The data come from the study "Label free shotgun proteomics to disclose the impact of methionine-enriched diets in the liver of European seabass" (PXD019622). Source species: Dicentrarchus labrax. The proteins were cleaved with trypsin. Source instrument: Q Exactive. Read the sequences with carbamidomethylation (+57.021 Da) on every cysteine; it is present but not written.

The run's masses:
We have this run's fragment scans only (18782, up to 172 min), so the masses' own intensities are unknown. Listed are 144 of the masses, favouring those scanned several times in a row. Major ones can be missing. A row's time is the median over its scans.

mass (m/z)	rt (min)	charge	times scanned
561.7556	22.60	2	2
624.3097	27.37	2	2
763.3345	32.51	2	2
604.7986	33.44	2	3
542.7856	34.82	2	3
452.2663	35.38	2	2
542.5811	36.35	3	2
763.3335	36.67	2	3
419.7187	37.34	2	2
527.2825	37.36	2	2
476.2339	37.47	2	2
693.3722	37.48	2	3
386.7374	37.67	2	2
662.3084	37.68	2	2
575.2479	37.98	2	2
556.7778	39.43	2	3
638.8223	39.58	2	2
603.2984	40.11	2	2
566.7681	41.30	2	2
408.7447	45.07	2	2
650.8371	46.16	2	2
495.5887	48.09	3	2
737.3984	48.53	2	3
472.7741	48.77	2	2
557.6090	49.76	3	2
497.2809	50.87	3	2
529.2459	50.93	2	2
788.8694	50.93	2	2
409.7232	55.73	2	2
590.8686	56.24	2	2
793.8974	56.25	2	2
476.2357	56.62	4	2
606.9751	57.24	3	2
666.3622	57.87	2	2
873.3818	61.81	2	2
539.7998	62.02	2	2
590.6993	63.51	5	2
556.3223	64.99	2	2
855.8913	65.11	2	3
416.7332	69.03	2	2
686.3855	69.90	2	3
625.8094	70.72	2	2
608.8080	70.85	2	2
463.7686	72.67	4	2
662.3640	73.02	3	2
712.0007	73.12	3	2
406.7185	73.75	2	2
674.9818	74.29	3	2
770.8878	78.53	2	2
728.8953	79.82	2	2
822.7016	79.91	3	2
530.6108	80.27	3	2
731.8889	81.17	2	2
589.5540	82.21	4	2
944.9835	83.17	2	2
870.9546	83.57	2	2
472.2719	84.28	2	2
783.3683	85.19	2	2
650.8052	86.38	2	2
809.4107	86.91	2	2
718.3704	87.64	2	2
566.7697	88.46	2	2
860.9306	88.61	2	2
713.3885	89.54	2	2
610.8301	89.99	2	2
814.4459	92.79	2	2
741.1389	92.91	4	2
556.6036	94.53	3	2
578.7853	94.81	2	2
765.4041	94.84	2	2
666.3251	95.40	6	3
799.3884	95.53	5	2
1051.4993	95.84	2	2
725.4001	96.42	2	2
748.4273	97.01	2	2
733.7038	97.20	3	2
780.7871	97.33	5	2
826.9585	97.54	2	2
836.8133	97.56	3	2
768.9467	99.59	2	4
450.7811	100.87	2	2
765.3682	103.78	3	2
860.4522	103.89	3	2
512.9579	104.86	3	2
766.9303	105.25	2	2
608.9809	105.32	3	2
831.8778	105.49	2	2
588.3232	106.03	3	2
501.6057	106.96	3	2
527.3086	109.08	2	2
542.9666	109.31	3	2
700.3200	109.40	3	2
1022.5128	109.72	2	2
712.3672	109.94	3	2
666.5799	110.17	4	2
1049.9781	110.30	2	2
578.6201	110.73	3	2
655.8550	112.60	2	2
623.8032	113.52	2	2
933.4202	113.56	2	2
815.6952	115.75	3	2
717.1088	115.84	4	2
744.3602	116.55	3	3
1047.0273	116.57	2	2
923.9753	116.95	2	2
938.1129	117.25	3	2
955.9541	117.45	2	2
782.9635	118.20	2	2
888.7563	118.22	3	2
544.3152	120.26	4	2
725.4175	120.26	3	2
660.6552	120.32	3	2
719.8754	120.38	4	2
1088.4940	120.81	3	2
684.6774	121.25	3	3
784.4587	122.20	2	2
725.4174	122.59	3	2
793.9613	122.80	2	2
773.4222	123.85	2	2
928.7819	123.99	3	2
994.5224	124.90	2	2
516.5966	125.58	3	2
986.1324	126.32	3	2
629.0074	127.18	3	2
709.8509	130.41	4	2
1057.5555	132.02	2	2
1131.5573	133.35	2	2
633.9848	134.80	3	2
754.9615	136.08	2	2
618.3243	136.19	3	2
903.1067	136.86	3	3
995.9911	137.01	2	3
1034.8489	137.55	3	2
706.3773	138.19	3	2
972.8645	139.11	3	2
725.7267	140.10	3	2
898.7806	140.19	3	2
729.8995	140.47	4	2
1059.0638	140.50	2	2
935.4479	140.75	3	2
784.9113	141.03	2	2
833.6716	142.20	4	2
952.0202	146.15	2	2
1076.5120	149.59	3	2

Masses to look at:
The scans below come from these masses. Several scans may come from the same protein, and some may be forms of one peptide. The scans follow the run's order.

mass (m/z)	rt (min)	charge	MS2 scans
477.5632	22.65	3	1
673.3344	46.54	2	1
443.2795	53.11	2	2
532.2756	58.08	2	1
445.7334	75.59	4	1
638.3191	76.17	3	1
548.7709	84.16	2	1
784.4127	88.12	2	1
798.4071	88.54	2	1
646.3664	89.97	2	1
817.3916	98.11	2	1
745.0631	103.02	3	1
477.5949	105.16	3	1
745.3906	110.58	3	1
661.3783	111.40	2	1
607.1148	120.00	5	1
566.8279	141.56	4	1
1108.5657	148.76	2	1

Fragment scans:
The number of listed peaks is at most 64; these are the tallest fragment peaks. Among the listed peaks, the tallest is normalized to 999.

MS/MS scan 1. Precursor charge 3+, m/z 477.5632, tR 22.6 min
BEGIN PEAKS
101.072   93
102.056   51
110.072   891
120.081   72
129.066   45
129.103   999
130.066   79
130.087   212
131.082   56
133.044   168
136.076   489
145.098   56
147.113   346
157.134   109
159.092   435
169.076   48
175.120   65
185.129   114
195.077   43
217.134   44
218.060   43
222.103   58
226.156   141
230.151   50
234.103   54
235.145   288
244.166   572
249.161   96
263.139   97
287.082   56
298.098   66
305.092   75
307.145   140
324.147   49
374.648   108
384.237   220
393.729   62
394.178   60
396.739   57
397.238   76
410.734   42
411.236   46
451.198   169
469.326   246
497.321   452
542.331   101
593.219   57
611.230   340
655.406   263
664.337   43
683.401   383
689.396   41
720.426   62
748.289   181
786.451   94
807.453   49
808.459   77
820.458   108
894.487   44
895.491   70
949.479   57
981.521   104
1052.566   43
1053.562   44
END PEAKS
Sequence: RAVGIWHCGSCK
Assignment confidence: secure, 99%
Competing matches: none in contention
Source protein: Zgc:171772 (A0A8C4IFM3)
Marked peaks: imm. H at 110.072 | y1-H2O at 129.103 | y1-NH3 at 130.087 | imm. C(cam) at 133.044 | y1 at 147.113 | imm. W at 159.092 | int(CG) at 218.060 | int(CGS-H2O) at 287.082 | int(HC) at 298.098 | int(CGS) at 305.092 | y2 at 307.145 | int(WH) at 324.147 | y6++ at 374.648 | b4 at 384.237 | y3 at 394.178 | b7++ at 410.734 | y4 at 451.198 | a5 at 469.326 | b5 at 497.321 | y5-H2O at 593.219 | y5 at 611.230 | a6 at 655.406 | b6 at 683.401 | y6 at 748.289 | b7 at 820.458

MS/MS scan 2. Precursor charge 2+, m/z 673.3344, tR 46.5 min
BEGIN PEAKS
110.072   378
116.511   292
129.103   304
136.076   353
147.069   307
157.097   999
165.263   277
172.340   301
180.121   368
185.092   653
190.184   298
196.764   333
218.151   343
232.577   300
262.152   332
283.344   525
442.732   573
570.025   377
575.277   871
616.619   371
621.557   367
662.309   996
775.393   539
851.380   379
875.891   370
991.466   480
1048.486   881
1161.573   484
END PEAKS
Sequence: SPLGSELSPSESR
Assignment confidence: secure, 99%
Competing matches: none in contention
Source protein: Bridge-like lipid transfer protein family member 3B (bltp3b, A0A8C4IVL5)
Marked peaks: a2 at 157.097 | b2 at 185.092 | y2 at 262.152 | y5 at 575.277 | y6 at 662.309 | y7 at 775.393 | y9 at 991.466 | y10 at 1048.486 | y11 at 1161.573

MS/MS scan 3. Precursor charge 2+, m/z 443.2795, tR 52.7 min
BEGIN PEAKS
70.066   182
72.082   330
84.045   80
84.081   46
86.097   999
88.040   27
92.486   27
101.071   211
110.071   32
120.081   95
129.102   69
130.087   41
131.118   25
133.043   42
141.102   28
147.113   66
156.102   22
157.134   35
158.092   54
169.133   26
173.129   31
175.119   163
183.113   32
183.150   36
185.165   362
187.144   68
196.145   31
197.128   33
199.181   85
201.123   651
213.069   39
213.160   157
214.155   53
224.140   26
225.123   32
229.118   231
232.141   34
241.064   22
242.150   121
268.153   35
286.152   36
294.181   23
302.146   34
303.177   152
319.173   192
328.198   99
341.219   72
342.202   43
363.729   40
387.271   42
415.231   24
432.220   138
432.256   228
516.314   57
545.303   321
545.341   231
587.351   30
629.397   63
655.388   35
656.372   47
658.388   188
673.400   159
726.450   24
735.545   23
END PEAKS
Sequence: VLQIISGR
Assignment confidence: secure, 99%
Competing matches: none in contention
Source protein: VWFA domain-containing protein (A0A8P4KMT6)
Marked peaks: imm. V at 72.082 | imm. Q-NH3 at 84.045 | imm. L/I at 86.097 | imm. Q at 101.071 | y1-NH3 at 158.092 | int(IS-CO) at 173.129 | y1 at 175.119 | int(IS-H2O) at 183.113 | a2 at 185.165 | int(IS) at 201.123 | b2 at 213.160 | int(LQ-CO) at 214.155 | y2 at 232.141 | int(LQ) at 242.150 | y3-NH3 at 302.146 | y3 at 319.173 | y6-H2O++ at 328.198 | b3 at 341.219 | y4-NH3 at 415.231 | y4 at 432.256 | y5 at 545.341 | y6-H2O at 655.388 | y6-NH3 at 656.372 | y6 at 673.400

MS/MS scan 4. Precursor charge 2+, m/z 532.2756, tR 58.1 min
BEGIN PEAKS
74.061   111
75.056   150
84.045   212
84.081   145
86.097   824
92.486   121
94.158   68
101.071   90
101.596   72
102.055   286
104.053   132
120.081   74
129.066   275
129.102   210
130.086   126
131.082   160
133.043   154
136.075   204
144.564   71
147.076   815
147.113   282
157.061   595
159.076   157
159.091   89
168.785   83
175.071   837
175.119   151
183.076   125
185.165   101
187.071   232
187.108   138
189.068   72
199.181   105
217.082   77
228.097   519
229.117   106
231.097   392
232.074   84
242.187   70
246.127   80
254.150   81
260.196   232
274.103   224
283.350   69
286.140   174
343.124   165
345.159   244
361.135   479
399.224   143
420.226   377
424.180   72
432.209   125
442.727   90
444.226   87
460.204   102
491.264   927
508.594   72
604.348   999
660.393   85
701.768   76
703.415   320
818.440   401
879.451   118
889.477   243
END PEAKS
Sequence: SSADVIACLK
Assignment confidence: secure, 99%
Competing matches: none in contention
Source protein: Histamine N-methyltransferase (LOC127366064, A0A8C4NUR8)
Marked peaks: imm. K-NH3 at 84.081 | imm. L/I at 86.097 | y1-H2O at 129.102 | y1-NH3 at 130.086 | int(SA-CO) at 131.082 | imm. C(cam) at 133.043 | a2 at 147.076 | y1 at 147.113 | b2-H2O at 157.061 | int(SA) at 159.076 | b2 at 175.071 | int(AD) at 187.071 | b3-H2O at 228.097 | int(AC) at 232.074 | y2-H2O at 242.187 | y2 at 260.196 | int(SAD) at 274.103 | int(ADV) at 286.140 | b4-H2O at 343.124 | int(IAC) at 345.159 | b4 at 361.135 | int(ADVI) at 399.224 | y3 at 420.226 | a5 at 432.209 | int(VIAC) at 444.226 | b5 at 460.204 | y4 at 491.264 | y5 at 604.348 | y6 at 703.415 | y7 at 818.440 | y8 at 889.477

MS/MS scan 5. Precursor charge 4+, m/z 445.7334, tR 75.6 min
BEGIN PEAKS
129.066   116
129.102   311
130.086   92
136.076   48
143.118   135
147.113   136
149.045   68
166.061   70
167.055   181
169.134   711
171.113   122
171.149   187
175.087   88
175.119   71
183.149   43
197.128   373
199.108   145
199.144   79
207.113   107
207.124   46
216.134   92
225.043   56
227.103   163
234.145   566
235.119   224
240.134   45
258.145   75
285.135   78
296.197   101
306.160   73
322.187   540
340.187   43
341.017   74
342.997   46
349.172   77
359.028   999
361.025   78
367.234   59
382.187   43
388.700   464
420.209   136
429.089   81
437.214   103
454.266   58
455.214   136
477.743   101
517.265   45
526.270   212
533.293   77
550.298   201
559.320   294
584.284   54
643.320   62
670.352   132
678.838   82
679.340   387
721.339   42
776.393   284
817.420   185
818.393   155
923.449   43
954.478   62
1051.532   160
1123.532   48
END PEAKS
Sequence: GAPVVASFPHFHLADSK
Assignment confidence: secure, 99%
Competing matches: none in contention
Source protein: Lysosome membrane protein 2 (LOC127370461, A0A8C4F2D3)
Marked peaks: b2 at 129.066 | y1-H2O at 129.102 | y1-NH3 at 130.086 | y1 at 147.113 | y2-H2O at 216.134 | y2 at 234.145 | y5-H2O++ at 258.145 | int(PVV) at 296.197 | int(HLA) at 322.187 | y3 at 349.172 | int(APVV) at 367.234 | int(FPH) at 382.187 | y4 at 420.209 | int(HLAD) at 437.214 | int(PVVAS) at 454.266 | y8++ at 477.743 | y9-H2O++ at 517.265 | y9++ at 526.270 | y5 at 533.293 | y11++ at 643.320 | y6 at 670.352 | y12++ at 678.838 | y7 at 817.420 | y8 at 954.478 | y9 at 1051.532

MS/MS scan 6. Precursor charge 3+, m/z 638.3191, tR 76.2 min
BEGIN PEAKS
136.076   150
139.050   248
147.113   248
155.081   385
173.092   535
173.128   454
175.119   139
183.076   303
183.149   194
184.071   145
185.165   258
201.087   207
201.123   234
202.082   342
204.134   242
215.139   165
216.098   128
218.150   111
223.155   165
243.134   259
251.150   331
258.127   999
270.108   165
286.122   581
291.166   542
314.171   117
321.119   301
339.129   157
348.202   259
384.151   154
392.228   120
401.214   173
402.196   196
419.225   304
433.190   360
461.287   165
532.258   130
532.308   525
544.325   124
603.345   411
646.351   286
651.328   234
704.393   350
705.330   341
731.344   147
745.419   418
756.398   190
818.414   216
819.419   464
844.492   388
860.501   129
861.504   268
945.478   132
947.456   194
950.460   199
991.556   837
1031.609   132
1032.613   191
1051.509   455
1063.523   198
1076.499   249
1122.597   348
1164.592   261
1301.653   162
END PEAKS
Sequence: EASNPIHLTMDTALQSGK
Assignment confidence: secure, 99%
Competing matches: none in contention
Source protein: Eukaryotic translation initiation factor 3 subunit F (EIF3F, A0A8C4EMY2)
Marked peaks: y1 at 147.113 | a2 at 173.092 | b2-H2O at 183.076 | b2 at 201.087 | y2 at 204.134 | b3-H2O at 270.108 | y3 at 291.166 | int(PIH) at 348.202 | b4-H2O at 384.151 | y4-H2O at 401.214 | y4-NH3 at 402.196 | y4 at 419.225 | int(PIHL) at 461.287 | y5 at 532.308 | y6 at 603.345 | y12++ at 651.328 | y7 at 704.393 | b7-H2O at 731.344 | y14++ at 756.398 | y8 at 819.419 | b9-H2O at 945.478 | y9 at 950.460 | y10 at 1051.509 | y11 at 1164.592 | y12 at 1301.653

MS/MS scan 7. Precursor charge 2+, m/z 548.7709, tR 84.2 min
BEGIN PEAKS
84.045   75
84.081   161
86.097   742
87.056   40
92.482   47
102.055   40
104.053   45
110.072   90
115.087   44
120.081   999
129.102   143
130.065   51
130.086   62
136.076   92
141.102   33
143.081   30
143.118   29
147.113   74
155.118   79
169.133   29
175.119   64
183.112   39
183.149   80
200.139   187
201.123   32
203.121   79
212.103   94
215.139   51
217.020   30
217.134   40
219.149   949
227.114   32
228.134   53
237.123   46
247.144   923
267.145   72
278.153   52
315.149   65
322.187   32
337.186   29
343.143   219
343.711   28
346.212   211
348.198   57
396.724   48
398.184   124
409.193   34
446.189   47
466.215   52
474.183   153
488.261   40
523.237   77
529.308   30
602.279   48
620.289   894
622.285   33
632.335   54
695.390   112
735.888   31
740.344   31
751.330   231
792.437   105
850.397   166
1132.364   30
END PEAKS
Sequence: VFVMPGGMMK
Assignment confidence: secure, 99%
Competing matches: none in contention
Source protein: Proteasome activator complex subunit 3 (PSME3, E6ZHZ8)
Marked peaks: imm. K-NH3 at 84.081 | imm. M at 104.053 | imm. F at 120.081 | y1-H2O at 129.102 | y1-NH3 at 130.086 | y1 at 147.113 | int(PGG) at 212.103 | a2 at 219.149 | b2 at 247.144 | y2 at 278.153 | int(MPGG) at 343.143 | b3 at 346.212 | y3 at 409.193 | y4 at 466.215 | int(PGGMM) at 474.183 | y5 at 523.237 | y6 at 620.289 | y7 at 751.330 | y8 at 850.397

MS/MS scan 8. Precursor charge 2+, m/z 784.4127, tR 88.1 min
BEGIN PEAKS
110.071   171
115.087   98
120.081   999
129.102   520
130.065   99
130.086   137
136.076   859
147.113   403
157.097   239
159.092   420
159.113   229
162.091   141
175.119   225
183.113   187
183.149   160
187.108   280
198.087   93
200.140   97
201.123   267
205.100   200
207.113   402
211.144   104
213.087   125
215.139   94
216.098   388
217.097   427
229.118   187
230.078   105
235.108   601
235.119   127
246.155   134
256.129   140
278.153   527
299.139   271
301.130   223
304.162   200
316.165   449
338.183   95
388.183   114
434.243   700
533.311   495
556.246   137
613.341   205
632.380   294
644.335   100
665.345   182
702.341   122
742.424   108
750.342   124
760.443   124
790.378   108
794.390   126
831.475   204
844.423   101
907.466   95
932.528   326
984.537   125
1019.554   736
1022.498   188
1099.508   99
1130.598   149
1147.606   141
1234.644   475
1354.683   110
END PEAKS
Sequence: FSVSQSTAQVVGVMK
Assignment confidence: secure, 99%
Competing matches: none in contention
Source protein: F-actin-capping protein subunit alpha (A0A8P4KRJ9)
Marked peaks: imm. F at 120.081 | y1-H2O at 129.102 | y1-NH3 at 130.086 | y1 at 147.113 | int(VG) at 157.097 | int(SV-CO) at 159.113 | int(SV) at 187.108 | int(SQ-H2O) at 198.087 | a2 at 207.113 | int(SQ) at 216.098 | b2-H2O at 217.097 | b2 at 235.108 | y2 at 278.153 | b3-H2O at 316.165 | int(QSTA) at 388.183 | y4 at 434.243 | y5 at 533.311 | y6 at 632.380 | y7 at 760.443 | b8-H2O at 790.378 | y8 at 831.475 | y9 at 932.528 | y10 at 1019.554 | y11 at 1147.606 | y12 at 1234.644

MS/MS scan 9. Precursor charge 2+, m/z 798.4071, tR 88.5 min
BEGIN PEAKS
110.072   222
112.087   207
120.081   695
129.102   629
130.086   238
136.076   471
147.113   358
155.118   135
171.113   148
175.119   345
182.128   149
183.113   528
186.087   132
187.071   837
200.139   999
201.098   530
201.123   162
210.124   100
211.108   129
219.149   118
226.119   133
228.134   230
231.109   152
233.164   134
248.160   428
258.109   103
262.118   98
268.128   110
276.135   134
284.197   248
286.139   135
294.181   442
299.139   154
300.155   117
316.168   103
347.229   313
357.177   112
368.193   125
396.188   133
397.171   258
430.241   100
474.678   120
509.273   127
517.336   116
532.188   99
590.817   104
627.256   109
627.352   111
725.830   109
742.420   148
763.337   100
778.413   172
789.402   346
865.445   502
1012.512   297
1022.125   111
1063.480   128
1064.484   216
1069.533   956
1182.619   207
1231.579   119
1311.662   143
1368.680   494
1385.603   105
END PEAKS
Sequence: QVGELGFSCTGLVTK
Assignment confidence: secure, 99%
Competing matches: none in contention
Source protein: Talin 1 (A0A8C4IDA6)
Marked peaks: imm. F at 120.081 | y1-H2O at 129.102 | y1-NH3 at 130.086 | y1 at 147.113 | int(LG) at 171.113 | int(VT-H2O) at 183.113 | int(GE) at 187.071 | a2 at 200.139 | int(VT) at 201.123 | b2-H2O at 210.124 | b2-NH3 at 211.108 | b2 at 228.134 | y2 at 248.160 | b3-NH3 at 268.128 | int(VGE) at 286.139 | int(GEL) at 300.155 | y3 at 347.229 | int(GELG) at 357.177 | b4-H2O at 396.188 | b4-NH3 at 397.171 | b5-H2O at 509.273 | y5 at 517.336 | y7 at 778.413 | prec-H2O++ at 789.402 | y8 at 865.445 | y9 at 1012.512 | y10 at 1069.533 | y11 at 1182.619 | b12-H2O at 1231.579 | y12 at 1311.662 | y13 at 1368.680

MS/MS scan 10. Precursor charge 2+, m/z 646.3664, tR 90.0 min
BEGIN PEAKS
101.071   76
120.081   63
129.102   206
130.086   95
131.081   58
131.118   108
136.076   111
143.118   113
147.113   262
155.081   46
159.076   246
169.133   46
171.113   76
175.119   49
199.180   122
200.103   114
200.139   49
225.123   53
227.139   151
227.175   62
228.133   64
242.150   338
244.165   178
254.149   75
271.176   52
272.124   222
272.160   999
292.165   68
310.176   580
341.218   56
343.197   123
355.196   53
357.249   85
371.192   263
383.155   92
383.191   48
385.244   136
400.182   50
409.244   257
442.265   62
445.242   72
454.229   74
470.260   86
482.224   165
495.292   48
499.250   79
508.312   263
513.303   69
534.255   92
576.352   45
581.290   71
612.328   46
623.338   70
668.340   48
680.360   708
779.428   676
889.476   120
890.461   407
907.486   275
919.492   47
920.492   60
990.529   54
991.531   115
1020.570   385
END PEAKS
Sequence: TGILQVGDVVYK
Assignment confidence: secure, 99%
Competing matches: none in contention
Source protein: MOSC domain-containing protein (marc1, A0A8C4NRI8)
Marked peaks: imm. Q at 101.071 | y1-H2O at 129.102 | y1-NH3 at 130.086 | a2 at 131.081 | imm. Y at 136.076 | int(GI-CO) at 143.118 | y1 at 147.113 | b2 at 159.076 | int(GI) at 171.113 | int(IL-CO) at 199.180 | int(QV-CO) at 200.139 | int(IL) at 227.175 | int(QV) at 228.133 | int(LQ) at 242.150 | a3 at 244.165 | b3-H2O at 254.149 | int(VGD) at 272.124 | b3 at 272.160 | y2-H2O at 292.165 | y2 at 310.176 | int(LQV) at 341.218 | a4 at 357.249 | int(VGDV) at 371.192 | b4 at 385.244 | int(QVGD) at 400.182 | y3 at 409.244 | y8-H2O++ at 445.242 | b5-H2O at 495.292 | y4 at 508.312 | b5 at 513.303 | y5 at 623.338 | y6 at 680.360 | y7 at 779.428 | y8-H2O at 889.476 | y8-NH3 at 890.461 | y8 at 907.486 | y9 at 1020.570

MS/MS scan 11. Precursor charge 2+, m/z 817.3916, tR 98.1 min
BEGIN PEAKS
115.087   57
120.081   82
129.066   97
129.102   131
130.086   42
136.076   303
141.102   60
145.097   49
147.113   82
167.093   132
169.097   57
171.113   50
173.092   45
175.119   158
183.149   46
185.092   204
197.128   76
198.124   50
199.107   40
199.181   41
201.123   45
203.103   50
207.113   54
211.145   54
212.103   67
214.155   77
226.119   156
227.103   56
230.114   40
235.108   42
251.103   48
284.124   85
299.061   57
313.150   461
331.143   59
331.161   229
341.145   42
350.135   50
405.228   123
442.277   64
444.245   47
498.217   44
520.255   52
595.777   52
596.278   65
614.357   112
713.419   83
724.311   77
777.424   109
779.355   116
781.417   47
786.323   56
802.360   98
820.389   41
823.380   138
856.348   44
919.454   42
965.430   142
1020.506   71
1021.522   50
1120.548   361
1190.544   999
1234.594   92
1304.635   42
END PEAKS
Sequence: TTQIPQWCVDMVR
Assignment confidence: secure, 99%
Competing matches: none in contention
Source protein: ATP-dependent RNA helicase DHX15 (LOC127354786, A0A8C4DQK2)
Marked peaks: y1 at 175.119 | b2-H2O at 185.092 | b2 at 203.103 | b3-H2O at 313.150 | b3 at 331.161 | y3 at 405.228 | b4 at 444.245 | y4 at 520.255 | y9++ at 595.777 | y9++ 13C at 596.278 | y6 at 779.355 | int(PQWCVD) at 786.323 | y7 at 965.430 | y9 at 1190.544

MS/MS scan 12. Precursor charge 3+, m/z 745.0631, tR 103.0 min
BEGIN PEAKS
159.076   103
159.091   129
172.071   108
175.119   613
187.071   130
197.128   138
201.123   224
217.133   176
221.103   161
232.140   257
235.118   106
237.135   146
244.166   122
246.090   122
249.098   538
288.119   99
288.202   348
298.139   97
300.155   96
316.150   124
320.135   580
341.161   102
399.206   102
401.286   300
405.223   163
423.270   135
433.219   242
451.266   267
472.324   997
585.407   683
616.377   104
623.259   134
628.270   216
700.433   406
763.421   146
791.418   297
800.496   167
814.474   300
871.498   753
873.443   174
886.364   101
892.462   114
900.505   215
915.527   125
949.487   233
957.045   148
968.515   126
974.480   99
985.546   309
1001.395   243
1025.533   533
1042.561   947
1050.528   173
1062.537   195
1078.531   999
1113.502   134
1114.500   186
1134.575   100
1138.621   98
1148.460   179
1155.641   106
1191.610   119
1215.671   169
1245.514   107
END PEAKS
Sequence: ITVHPGWTGELGNGNDIAILR
Assignment confidence: secure, 99%
Competing matches: none in contention
Source protein: Peptidase S1 domain-containing protein (LOC127369341, A0A8P4GE74)
Marked peaks: int(TG) at 159.076 | imm. W at 159.091 | int(GN) at 172.071 | y1 at 175.119 | int(GE) at 187.071 | b2-H2O at 197.128 | int(TV) at 201.123 | b4-H2O++ at 217.133 | int(HP) at 235.118 | int(VH) at 237.135 | int(TGE) at 288.119 | y2 at 288.202 | int(GEL) at 300.155 | int(PGW) at 341.161 | y3 at 401.286 | a4 at 423.270 | b4 at 451.266 | y4 at 472.324 | y5 at 585.407 | int(PGWTGE) at 628.270 | y6 at 700.433 | a7 at 763.421 | b7 at 791.418 | y7 at 814.474 | y8 at 871.498 | b8 at 892.462 | b9 at 949.487 | y9-NH3 at 968.515 | y9 at 985.546 | y10-NH3 at 1025.533 | y10 at 1042.561 | a10 at 1050.528 | b10 at 1078.531 | y11-NH3 at 1138.621 | y11 at 1155.641 | b11 at 1191.610

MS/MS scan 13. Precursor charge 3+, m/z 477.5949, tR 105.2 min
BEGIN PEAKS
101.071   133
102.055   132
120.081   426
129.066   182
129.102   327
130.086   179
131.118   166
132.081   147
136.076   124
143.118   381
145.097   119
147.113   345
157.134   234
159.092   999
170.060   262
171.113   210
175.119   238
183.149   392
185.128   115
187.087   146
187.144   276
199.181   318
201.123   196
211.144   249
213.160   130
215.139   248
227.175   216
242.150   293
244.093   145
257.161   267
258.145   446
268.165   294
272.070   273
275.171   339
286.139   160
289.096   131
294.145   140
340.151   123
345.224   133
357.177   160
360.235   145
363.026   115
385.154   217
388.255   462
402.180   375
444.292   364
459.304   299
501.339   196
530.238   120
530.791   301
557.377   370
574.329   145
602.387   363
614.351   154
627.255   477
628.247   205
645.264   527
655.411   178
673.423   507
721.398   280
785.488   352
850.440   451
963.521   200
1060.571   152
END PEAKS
Sequence: QCLQDLATLIQK
Assignment confidence: secure, 99%
Competing matches: none in contention
Source protein: Unconventional myosin-Ib (myo1b, A0A8C4HEV1)
Marked peaks: a1 at 101.071 | y1-H2O at 129.102 | y1-NH3 at 130.086 | y1 at 147.113 | y2-H2O at 257.161 | y2-NH3 at 258.145 | b2-NH3 at 272.070 | y2 at 275.171 | b2 at 289.096 | int(LQD) at 357.177 | b3-NH3 at 385.154 | y3 at 388.255 | b3 at 402.180 | y4 at 501.339 | b4 at 530.238 | y5 at 602.387 | b5-H2O at 627.255 | b5 at 645.264 | y6-H2O at 655.411 | y6 at 673.423

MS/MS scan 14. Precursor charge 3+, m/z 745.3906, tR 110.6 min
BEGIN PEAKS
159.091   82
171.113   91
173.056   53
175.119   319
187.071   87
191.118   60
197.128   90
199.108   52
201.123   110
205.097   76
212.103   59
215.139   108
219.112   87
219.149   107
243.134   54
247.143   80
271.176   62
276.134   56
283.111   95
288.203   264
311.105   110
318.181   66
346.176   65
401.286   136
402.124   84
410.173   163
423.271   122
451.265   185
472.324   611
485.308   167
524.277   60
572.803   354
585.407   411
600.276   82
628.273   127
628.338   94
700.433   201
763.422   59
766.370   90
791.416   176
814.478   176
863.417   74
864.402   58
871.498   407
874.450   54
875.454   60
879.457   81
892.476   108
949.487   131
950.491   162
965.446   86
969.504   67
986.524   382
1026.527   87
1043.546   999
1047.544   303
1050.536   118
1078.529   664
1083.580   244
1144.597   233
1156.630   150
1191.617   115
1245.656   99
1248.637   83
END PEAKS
Relative to scan 12, the neutral mass is about 0.98 Da heavier. The peaks in common include that scan's y1, y2, y3, y4, y5, y6, y7 and y8. Moved by the same mass: that scan's y9 to 986.524, y10 to 1043.546, y11 to 1156.630.
Sequence: ITVHPGWTGELGN(deam)GNDIAILR
Assignment confidence: secure, 99%
Competing matches: none in contention
Source protein: Peptidase S1 domain-containing protein (LOC127369341, A0A8P4GE74)
Marked peaks: imm. W at 159.091 | int(LG) at 171.113 | int(GN(deam)) at 173.056 | y1 at 175.119 | int(GE) at 187.071 | b2-H2O at 197.128 | int(TV) at 201.123 | b2 at 215.139 | int(EL) at 243.134 | y2-NH3 at 271.176 | y2 at 288.203 | y3 at 401.286 | int(N(deam)GND) at 402.124 | a4 at 423.271 | b4 at 451.265 | y4 at 472.324 | y5 at 585.407 | int(PGWTGE) at 628.273 | y6 at 700.433 | a7 at 763.422 | b7 at 791.416 | y7 at 814.478 | y8 at 871.498 | b8-H2O at 874.450 | b8-H2O 13C at 875.454 | b9 at 949.487 | y9-NH3 at 969.504 | y9 at 986.524 | y10-NH3 at 1026.527 | y10 at 1043.546 | a10 at 1050.536 | b10 at 1078.529 | y11 at 1156.630 | b11 at 1191.617 | b12 at 1248.637

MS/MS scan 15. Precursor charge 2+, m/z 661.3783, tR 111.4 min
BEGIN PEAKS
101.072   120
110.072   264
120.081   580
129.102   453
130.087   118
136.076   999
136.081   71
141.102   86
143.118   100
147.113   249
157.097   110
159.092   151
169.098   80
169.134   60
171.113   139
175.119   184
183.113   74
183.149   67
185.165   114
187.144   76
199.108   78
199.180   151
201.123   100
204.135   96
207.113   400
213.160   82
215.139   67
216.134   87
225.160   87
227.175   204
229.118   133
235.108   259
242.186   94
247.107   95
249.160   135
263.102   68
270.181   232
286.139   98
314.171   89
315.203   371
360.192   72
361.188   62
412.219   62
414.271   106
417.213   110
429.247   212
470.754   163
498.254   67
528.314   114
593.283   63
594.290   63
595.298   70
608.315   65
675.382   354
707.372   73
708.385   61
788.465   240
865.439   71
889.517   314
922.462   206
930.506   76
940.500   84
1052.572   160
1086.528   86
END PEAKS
Sequence: VGLYTIFVNPAK
Assignment confidence: secure, 99%
Competing matches: none in contention
Source protein: DDB1-and CUL4-associated factor 8 (dcaf8, A0A8C4I984)
Marked peaks: imm. F at 120.081 | a2 at 129.102 | y1-NH3 at 130.087 | imm. Y at 136.076 | int(PA-CO) at 141.102 | int(GL-CO) at 143.118 | y1 at 147.113 | b2 at 157.097 | int(PA) at 169.098 | int(GL) at 171.113 | int(TI-CO) at 187.144 | y2-NH3 at 201.123 | int(TI) at 215.139 | a3 at 242.186 | b3 at 270.181 | y3 at 315.203 | int(FVN) at 361.188 | y4-NH3 at 412.219 | y4 at 429.247 | y5 at 528.314 | y6 at 675.382 | y7 at 788.465 | y8 at 889.517 | y9 at 1052.572

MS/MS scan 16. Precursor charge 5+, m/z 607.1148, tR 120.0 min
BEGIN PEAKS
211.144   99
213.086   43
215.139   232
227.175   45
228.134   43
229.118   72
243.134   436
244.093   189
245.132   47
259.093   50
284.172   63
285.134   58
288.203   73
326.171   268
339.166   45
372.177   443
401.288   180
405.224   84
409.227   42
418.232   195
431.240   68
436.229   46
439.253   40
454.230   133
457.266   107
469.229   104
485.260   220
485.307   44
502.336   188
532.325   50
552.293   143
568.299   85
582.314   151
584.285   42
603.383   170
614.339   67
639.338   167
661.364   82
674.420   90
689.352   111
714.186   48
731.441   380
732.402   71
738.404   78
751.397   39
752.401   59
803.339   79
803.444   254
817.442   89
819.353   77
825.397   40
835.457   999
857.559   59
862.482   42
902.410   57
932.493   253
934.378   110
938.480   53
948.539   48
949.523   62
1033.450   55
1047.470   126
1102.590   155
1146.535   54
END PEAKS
Sequence: IEEIPLDQVDLDKDSEMLIPVAHFHK
Assignment confidence: secure, 99%
Competing matches: none in contention
Source protein: Ubiquitin carboxyl-terminal hydrolase 7 (usp7, A0A8C4DH30)
Marked peaks: int(IP) at 211.144 | a2 at 215.139 | int(LI) at 227.175 | int(QV) at 228.134 | int(LD) at 229.118 | b2 at 243.134 | int(DQ) at 244.093 | int(ML) at 245.132 | int(EE) at 259.093 | y2 at 284.172 | int(HF) at 285.134 | int(PLD) at 326.171 | b3 at 372.177 | int(PVAH) at 405.224 | y7++ at 418.232 | y3 at 431.240 | int(IPLD) at 439.253 | int(PLDQ) at 454.230 | a4 at 457.266 | int(EEIP) at 469.229 | b4 at 485.260 | int(PVAHF) at 552.293 | y4 at 568.299 | b5 at 582.314 | y5 at 639.338 | y11++ at 661.364 | int(PVAHFH) at 689.352 | y6 at 738.404 | y7 at 835.457 | b8 at 938.480 | y8 at 948.539

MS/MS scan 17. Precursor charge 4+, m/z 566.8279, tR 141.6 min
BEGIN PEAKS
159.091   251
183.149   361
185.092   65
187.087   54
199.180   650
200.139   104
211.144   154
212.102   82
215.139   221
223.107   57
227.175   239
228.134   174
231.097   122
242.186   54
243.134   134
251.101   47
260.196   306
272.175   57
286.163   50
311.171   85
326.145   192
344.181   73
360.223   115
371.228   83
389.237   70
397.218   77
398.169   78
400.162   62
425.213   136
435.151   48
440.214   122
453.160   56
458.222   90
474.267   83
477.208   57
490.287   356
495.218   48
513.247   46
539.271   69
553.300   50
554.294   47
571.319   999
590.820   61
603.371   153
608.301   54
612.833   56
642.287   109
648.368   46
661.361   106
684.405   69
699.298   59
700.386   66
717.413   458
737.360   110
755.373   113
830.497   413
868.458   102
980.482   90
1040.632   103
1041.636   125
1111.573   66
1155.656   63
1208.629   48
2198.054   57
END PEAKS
Sequence: LLELDHFLKDPIINITELK
Assignment confidence: secure, 99%
Competing matches: none in contention
Source protein: Proteasome activator complex subunit 3 (PSME3, E6ZHZ8)
Marked peaks: a2 at 199.180 | b2 at 227.175 | y2-H2O at 242.186 | y2 at 260.196 | int(ITE) at 344.181 | y3-H2O at 371.228 | y3 at 389.237 | int(DHF) at 400.162 | int(NITE) at 458.222 | y4 at 490.287 | int(ELDH) at 495.218 | int(LDHF) at 513.247 | y5 at 603.371 | b10++ at 612.833 | b11++ at 661.361 | y6-NH3 at 700.386 | y6 at 717.413 | y7 at 830.497 | b7 at 868.458 | y9 at 1040.632 | y9 13C at 1041.636 | y10 at 1155.656

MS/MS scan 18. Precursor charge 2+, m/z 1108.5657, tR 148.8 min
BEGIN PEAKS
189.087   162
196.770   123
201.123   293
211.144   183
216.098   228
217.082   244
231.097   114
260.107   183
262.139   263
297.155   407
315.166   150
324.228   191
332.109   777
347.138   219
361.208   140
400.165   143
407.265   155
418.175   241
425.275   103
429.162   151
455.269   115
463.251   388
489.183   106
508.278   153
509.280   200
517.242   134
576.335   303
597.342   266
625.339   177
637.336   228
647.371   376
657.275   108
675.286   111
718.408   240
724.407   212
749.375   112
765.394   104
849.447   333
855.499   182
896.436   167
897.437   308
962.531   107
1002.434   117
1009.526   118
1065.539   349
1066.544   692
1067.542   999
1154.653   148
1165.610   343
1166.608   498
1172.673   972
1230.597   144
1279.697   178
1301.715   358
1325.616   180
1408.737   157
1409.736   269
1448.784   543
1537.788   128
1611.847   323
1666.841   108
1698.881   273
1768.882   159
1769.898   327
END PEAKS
Sequence: VSQMASYFEPLIMAAIGTASK via the M+1 peak
Assignment confidence: secure, 99%
Competing matches: none in contention
Source protein: Talin 1 (A0A8C4IDA6)
Marked peaks: b3-H2O at 297.155 | b3 at 315.166 | int(PLI) at 324.228 | int(SQM) at 347.138 | int(SQMA) at 418.175 | int(PLIM) at 455.269 | y5 at 463.251 | b5 at 517.242 | y6 at 576.335 | int(PLIMAA) at 597.342 | y7 at 647.371 | y8 at 718.408 | y9 at 849.447 | y10 at 962.531 | y12-H2O at 1154.653 | y12 at 1172.673 | y13 at 1301.715 | y14 at 1448.784 | y15 at 1611.847 | y16 at 1698.881 | y17 at 1769.898

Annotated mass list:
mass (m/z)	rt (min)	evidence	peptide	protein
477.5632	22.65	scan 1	RAVGIWHCGSCK	Zgc:171772 (A0A8C4IFM3)
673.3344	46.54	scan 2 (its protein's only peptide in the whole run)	SPLGSELSPSESR	bltp3b (rests on one peptide)
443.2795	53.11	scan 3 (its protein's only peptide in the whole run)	VLQIISGR	VWFA domain-containing protein (A0A8P4KMT6) (rests on one peptide)
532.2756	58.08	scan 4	SSADVIACLK	Histamine N-methyltransferase (A0A8C4NUR8)
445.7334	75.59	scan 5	GAPVVASFPHFHLADSK	Lysosome membrane protein 2 (A0A8C4F2D3)
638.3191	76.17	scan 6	EASNPIHLTMDTALQSGK	EIF3F
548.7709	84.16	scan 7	VFVMPGGMMK	PSME3
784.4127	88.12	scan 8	FSVSQSTAQVVGVMK	F-actin-capping protein subunit alpha (A0A8P4KRJ9)
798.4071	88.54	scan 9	QVGELGFSCTGLVTK	Talin 1 (A0A8C4IDA6)
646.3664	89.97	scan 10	TGILQVGDVVYK	marc1
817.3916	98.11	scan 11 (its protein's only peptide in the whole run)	TTQIPQWCVDMVR	ATP-dependent RNA helicase DHX15 (A0A8C4DQK2) (rests on one peptide)
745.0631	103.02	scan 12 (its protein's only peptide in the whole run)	ITVHPGWTGELGNGNDIAILR	Peptidase S1 domain-containing protein (A0A8P4GE74) (rests on one peptide)
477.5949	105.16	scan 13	QCLQDLATLIQK	myo1b
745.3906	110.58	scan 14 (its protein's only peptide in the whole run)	ITVHPGWTGELGN(deam)GNDIAILR	Peptidase S1 domain-containing protein (A0A8P4GE74) (rests on one peptide)
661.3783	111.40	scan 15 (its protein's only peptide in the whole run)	VGLYTIFVNPAK	dcaf8 (rests on one peptide)
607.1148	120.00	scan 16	IEEIPLDQVDLDKDSEMLIPVAHFHK	usp7
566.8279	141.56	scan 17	LLELDHFLKDPIINITELK	PSME3
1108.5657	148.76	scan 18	VSQMASYFEPLIMAAIGTASK via the M+1 peak	Talin 1 (A0A8C4IDA6)

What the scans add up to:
- Scans 7 and 17: 2 peptides of Proteasome activator complex subunit 3 (PSME3, E6ZHZ8). These scans cover residues 38-56 and 102-111 of its 255 residues.
- Scans 9 and 18: 2 peptides of Talin 1 (A0A8C4IDA6). These scans cover residues 1756-1776 and 1943-1957 of its 2567 residues.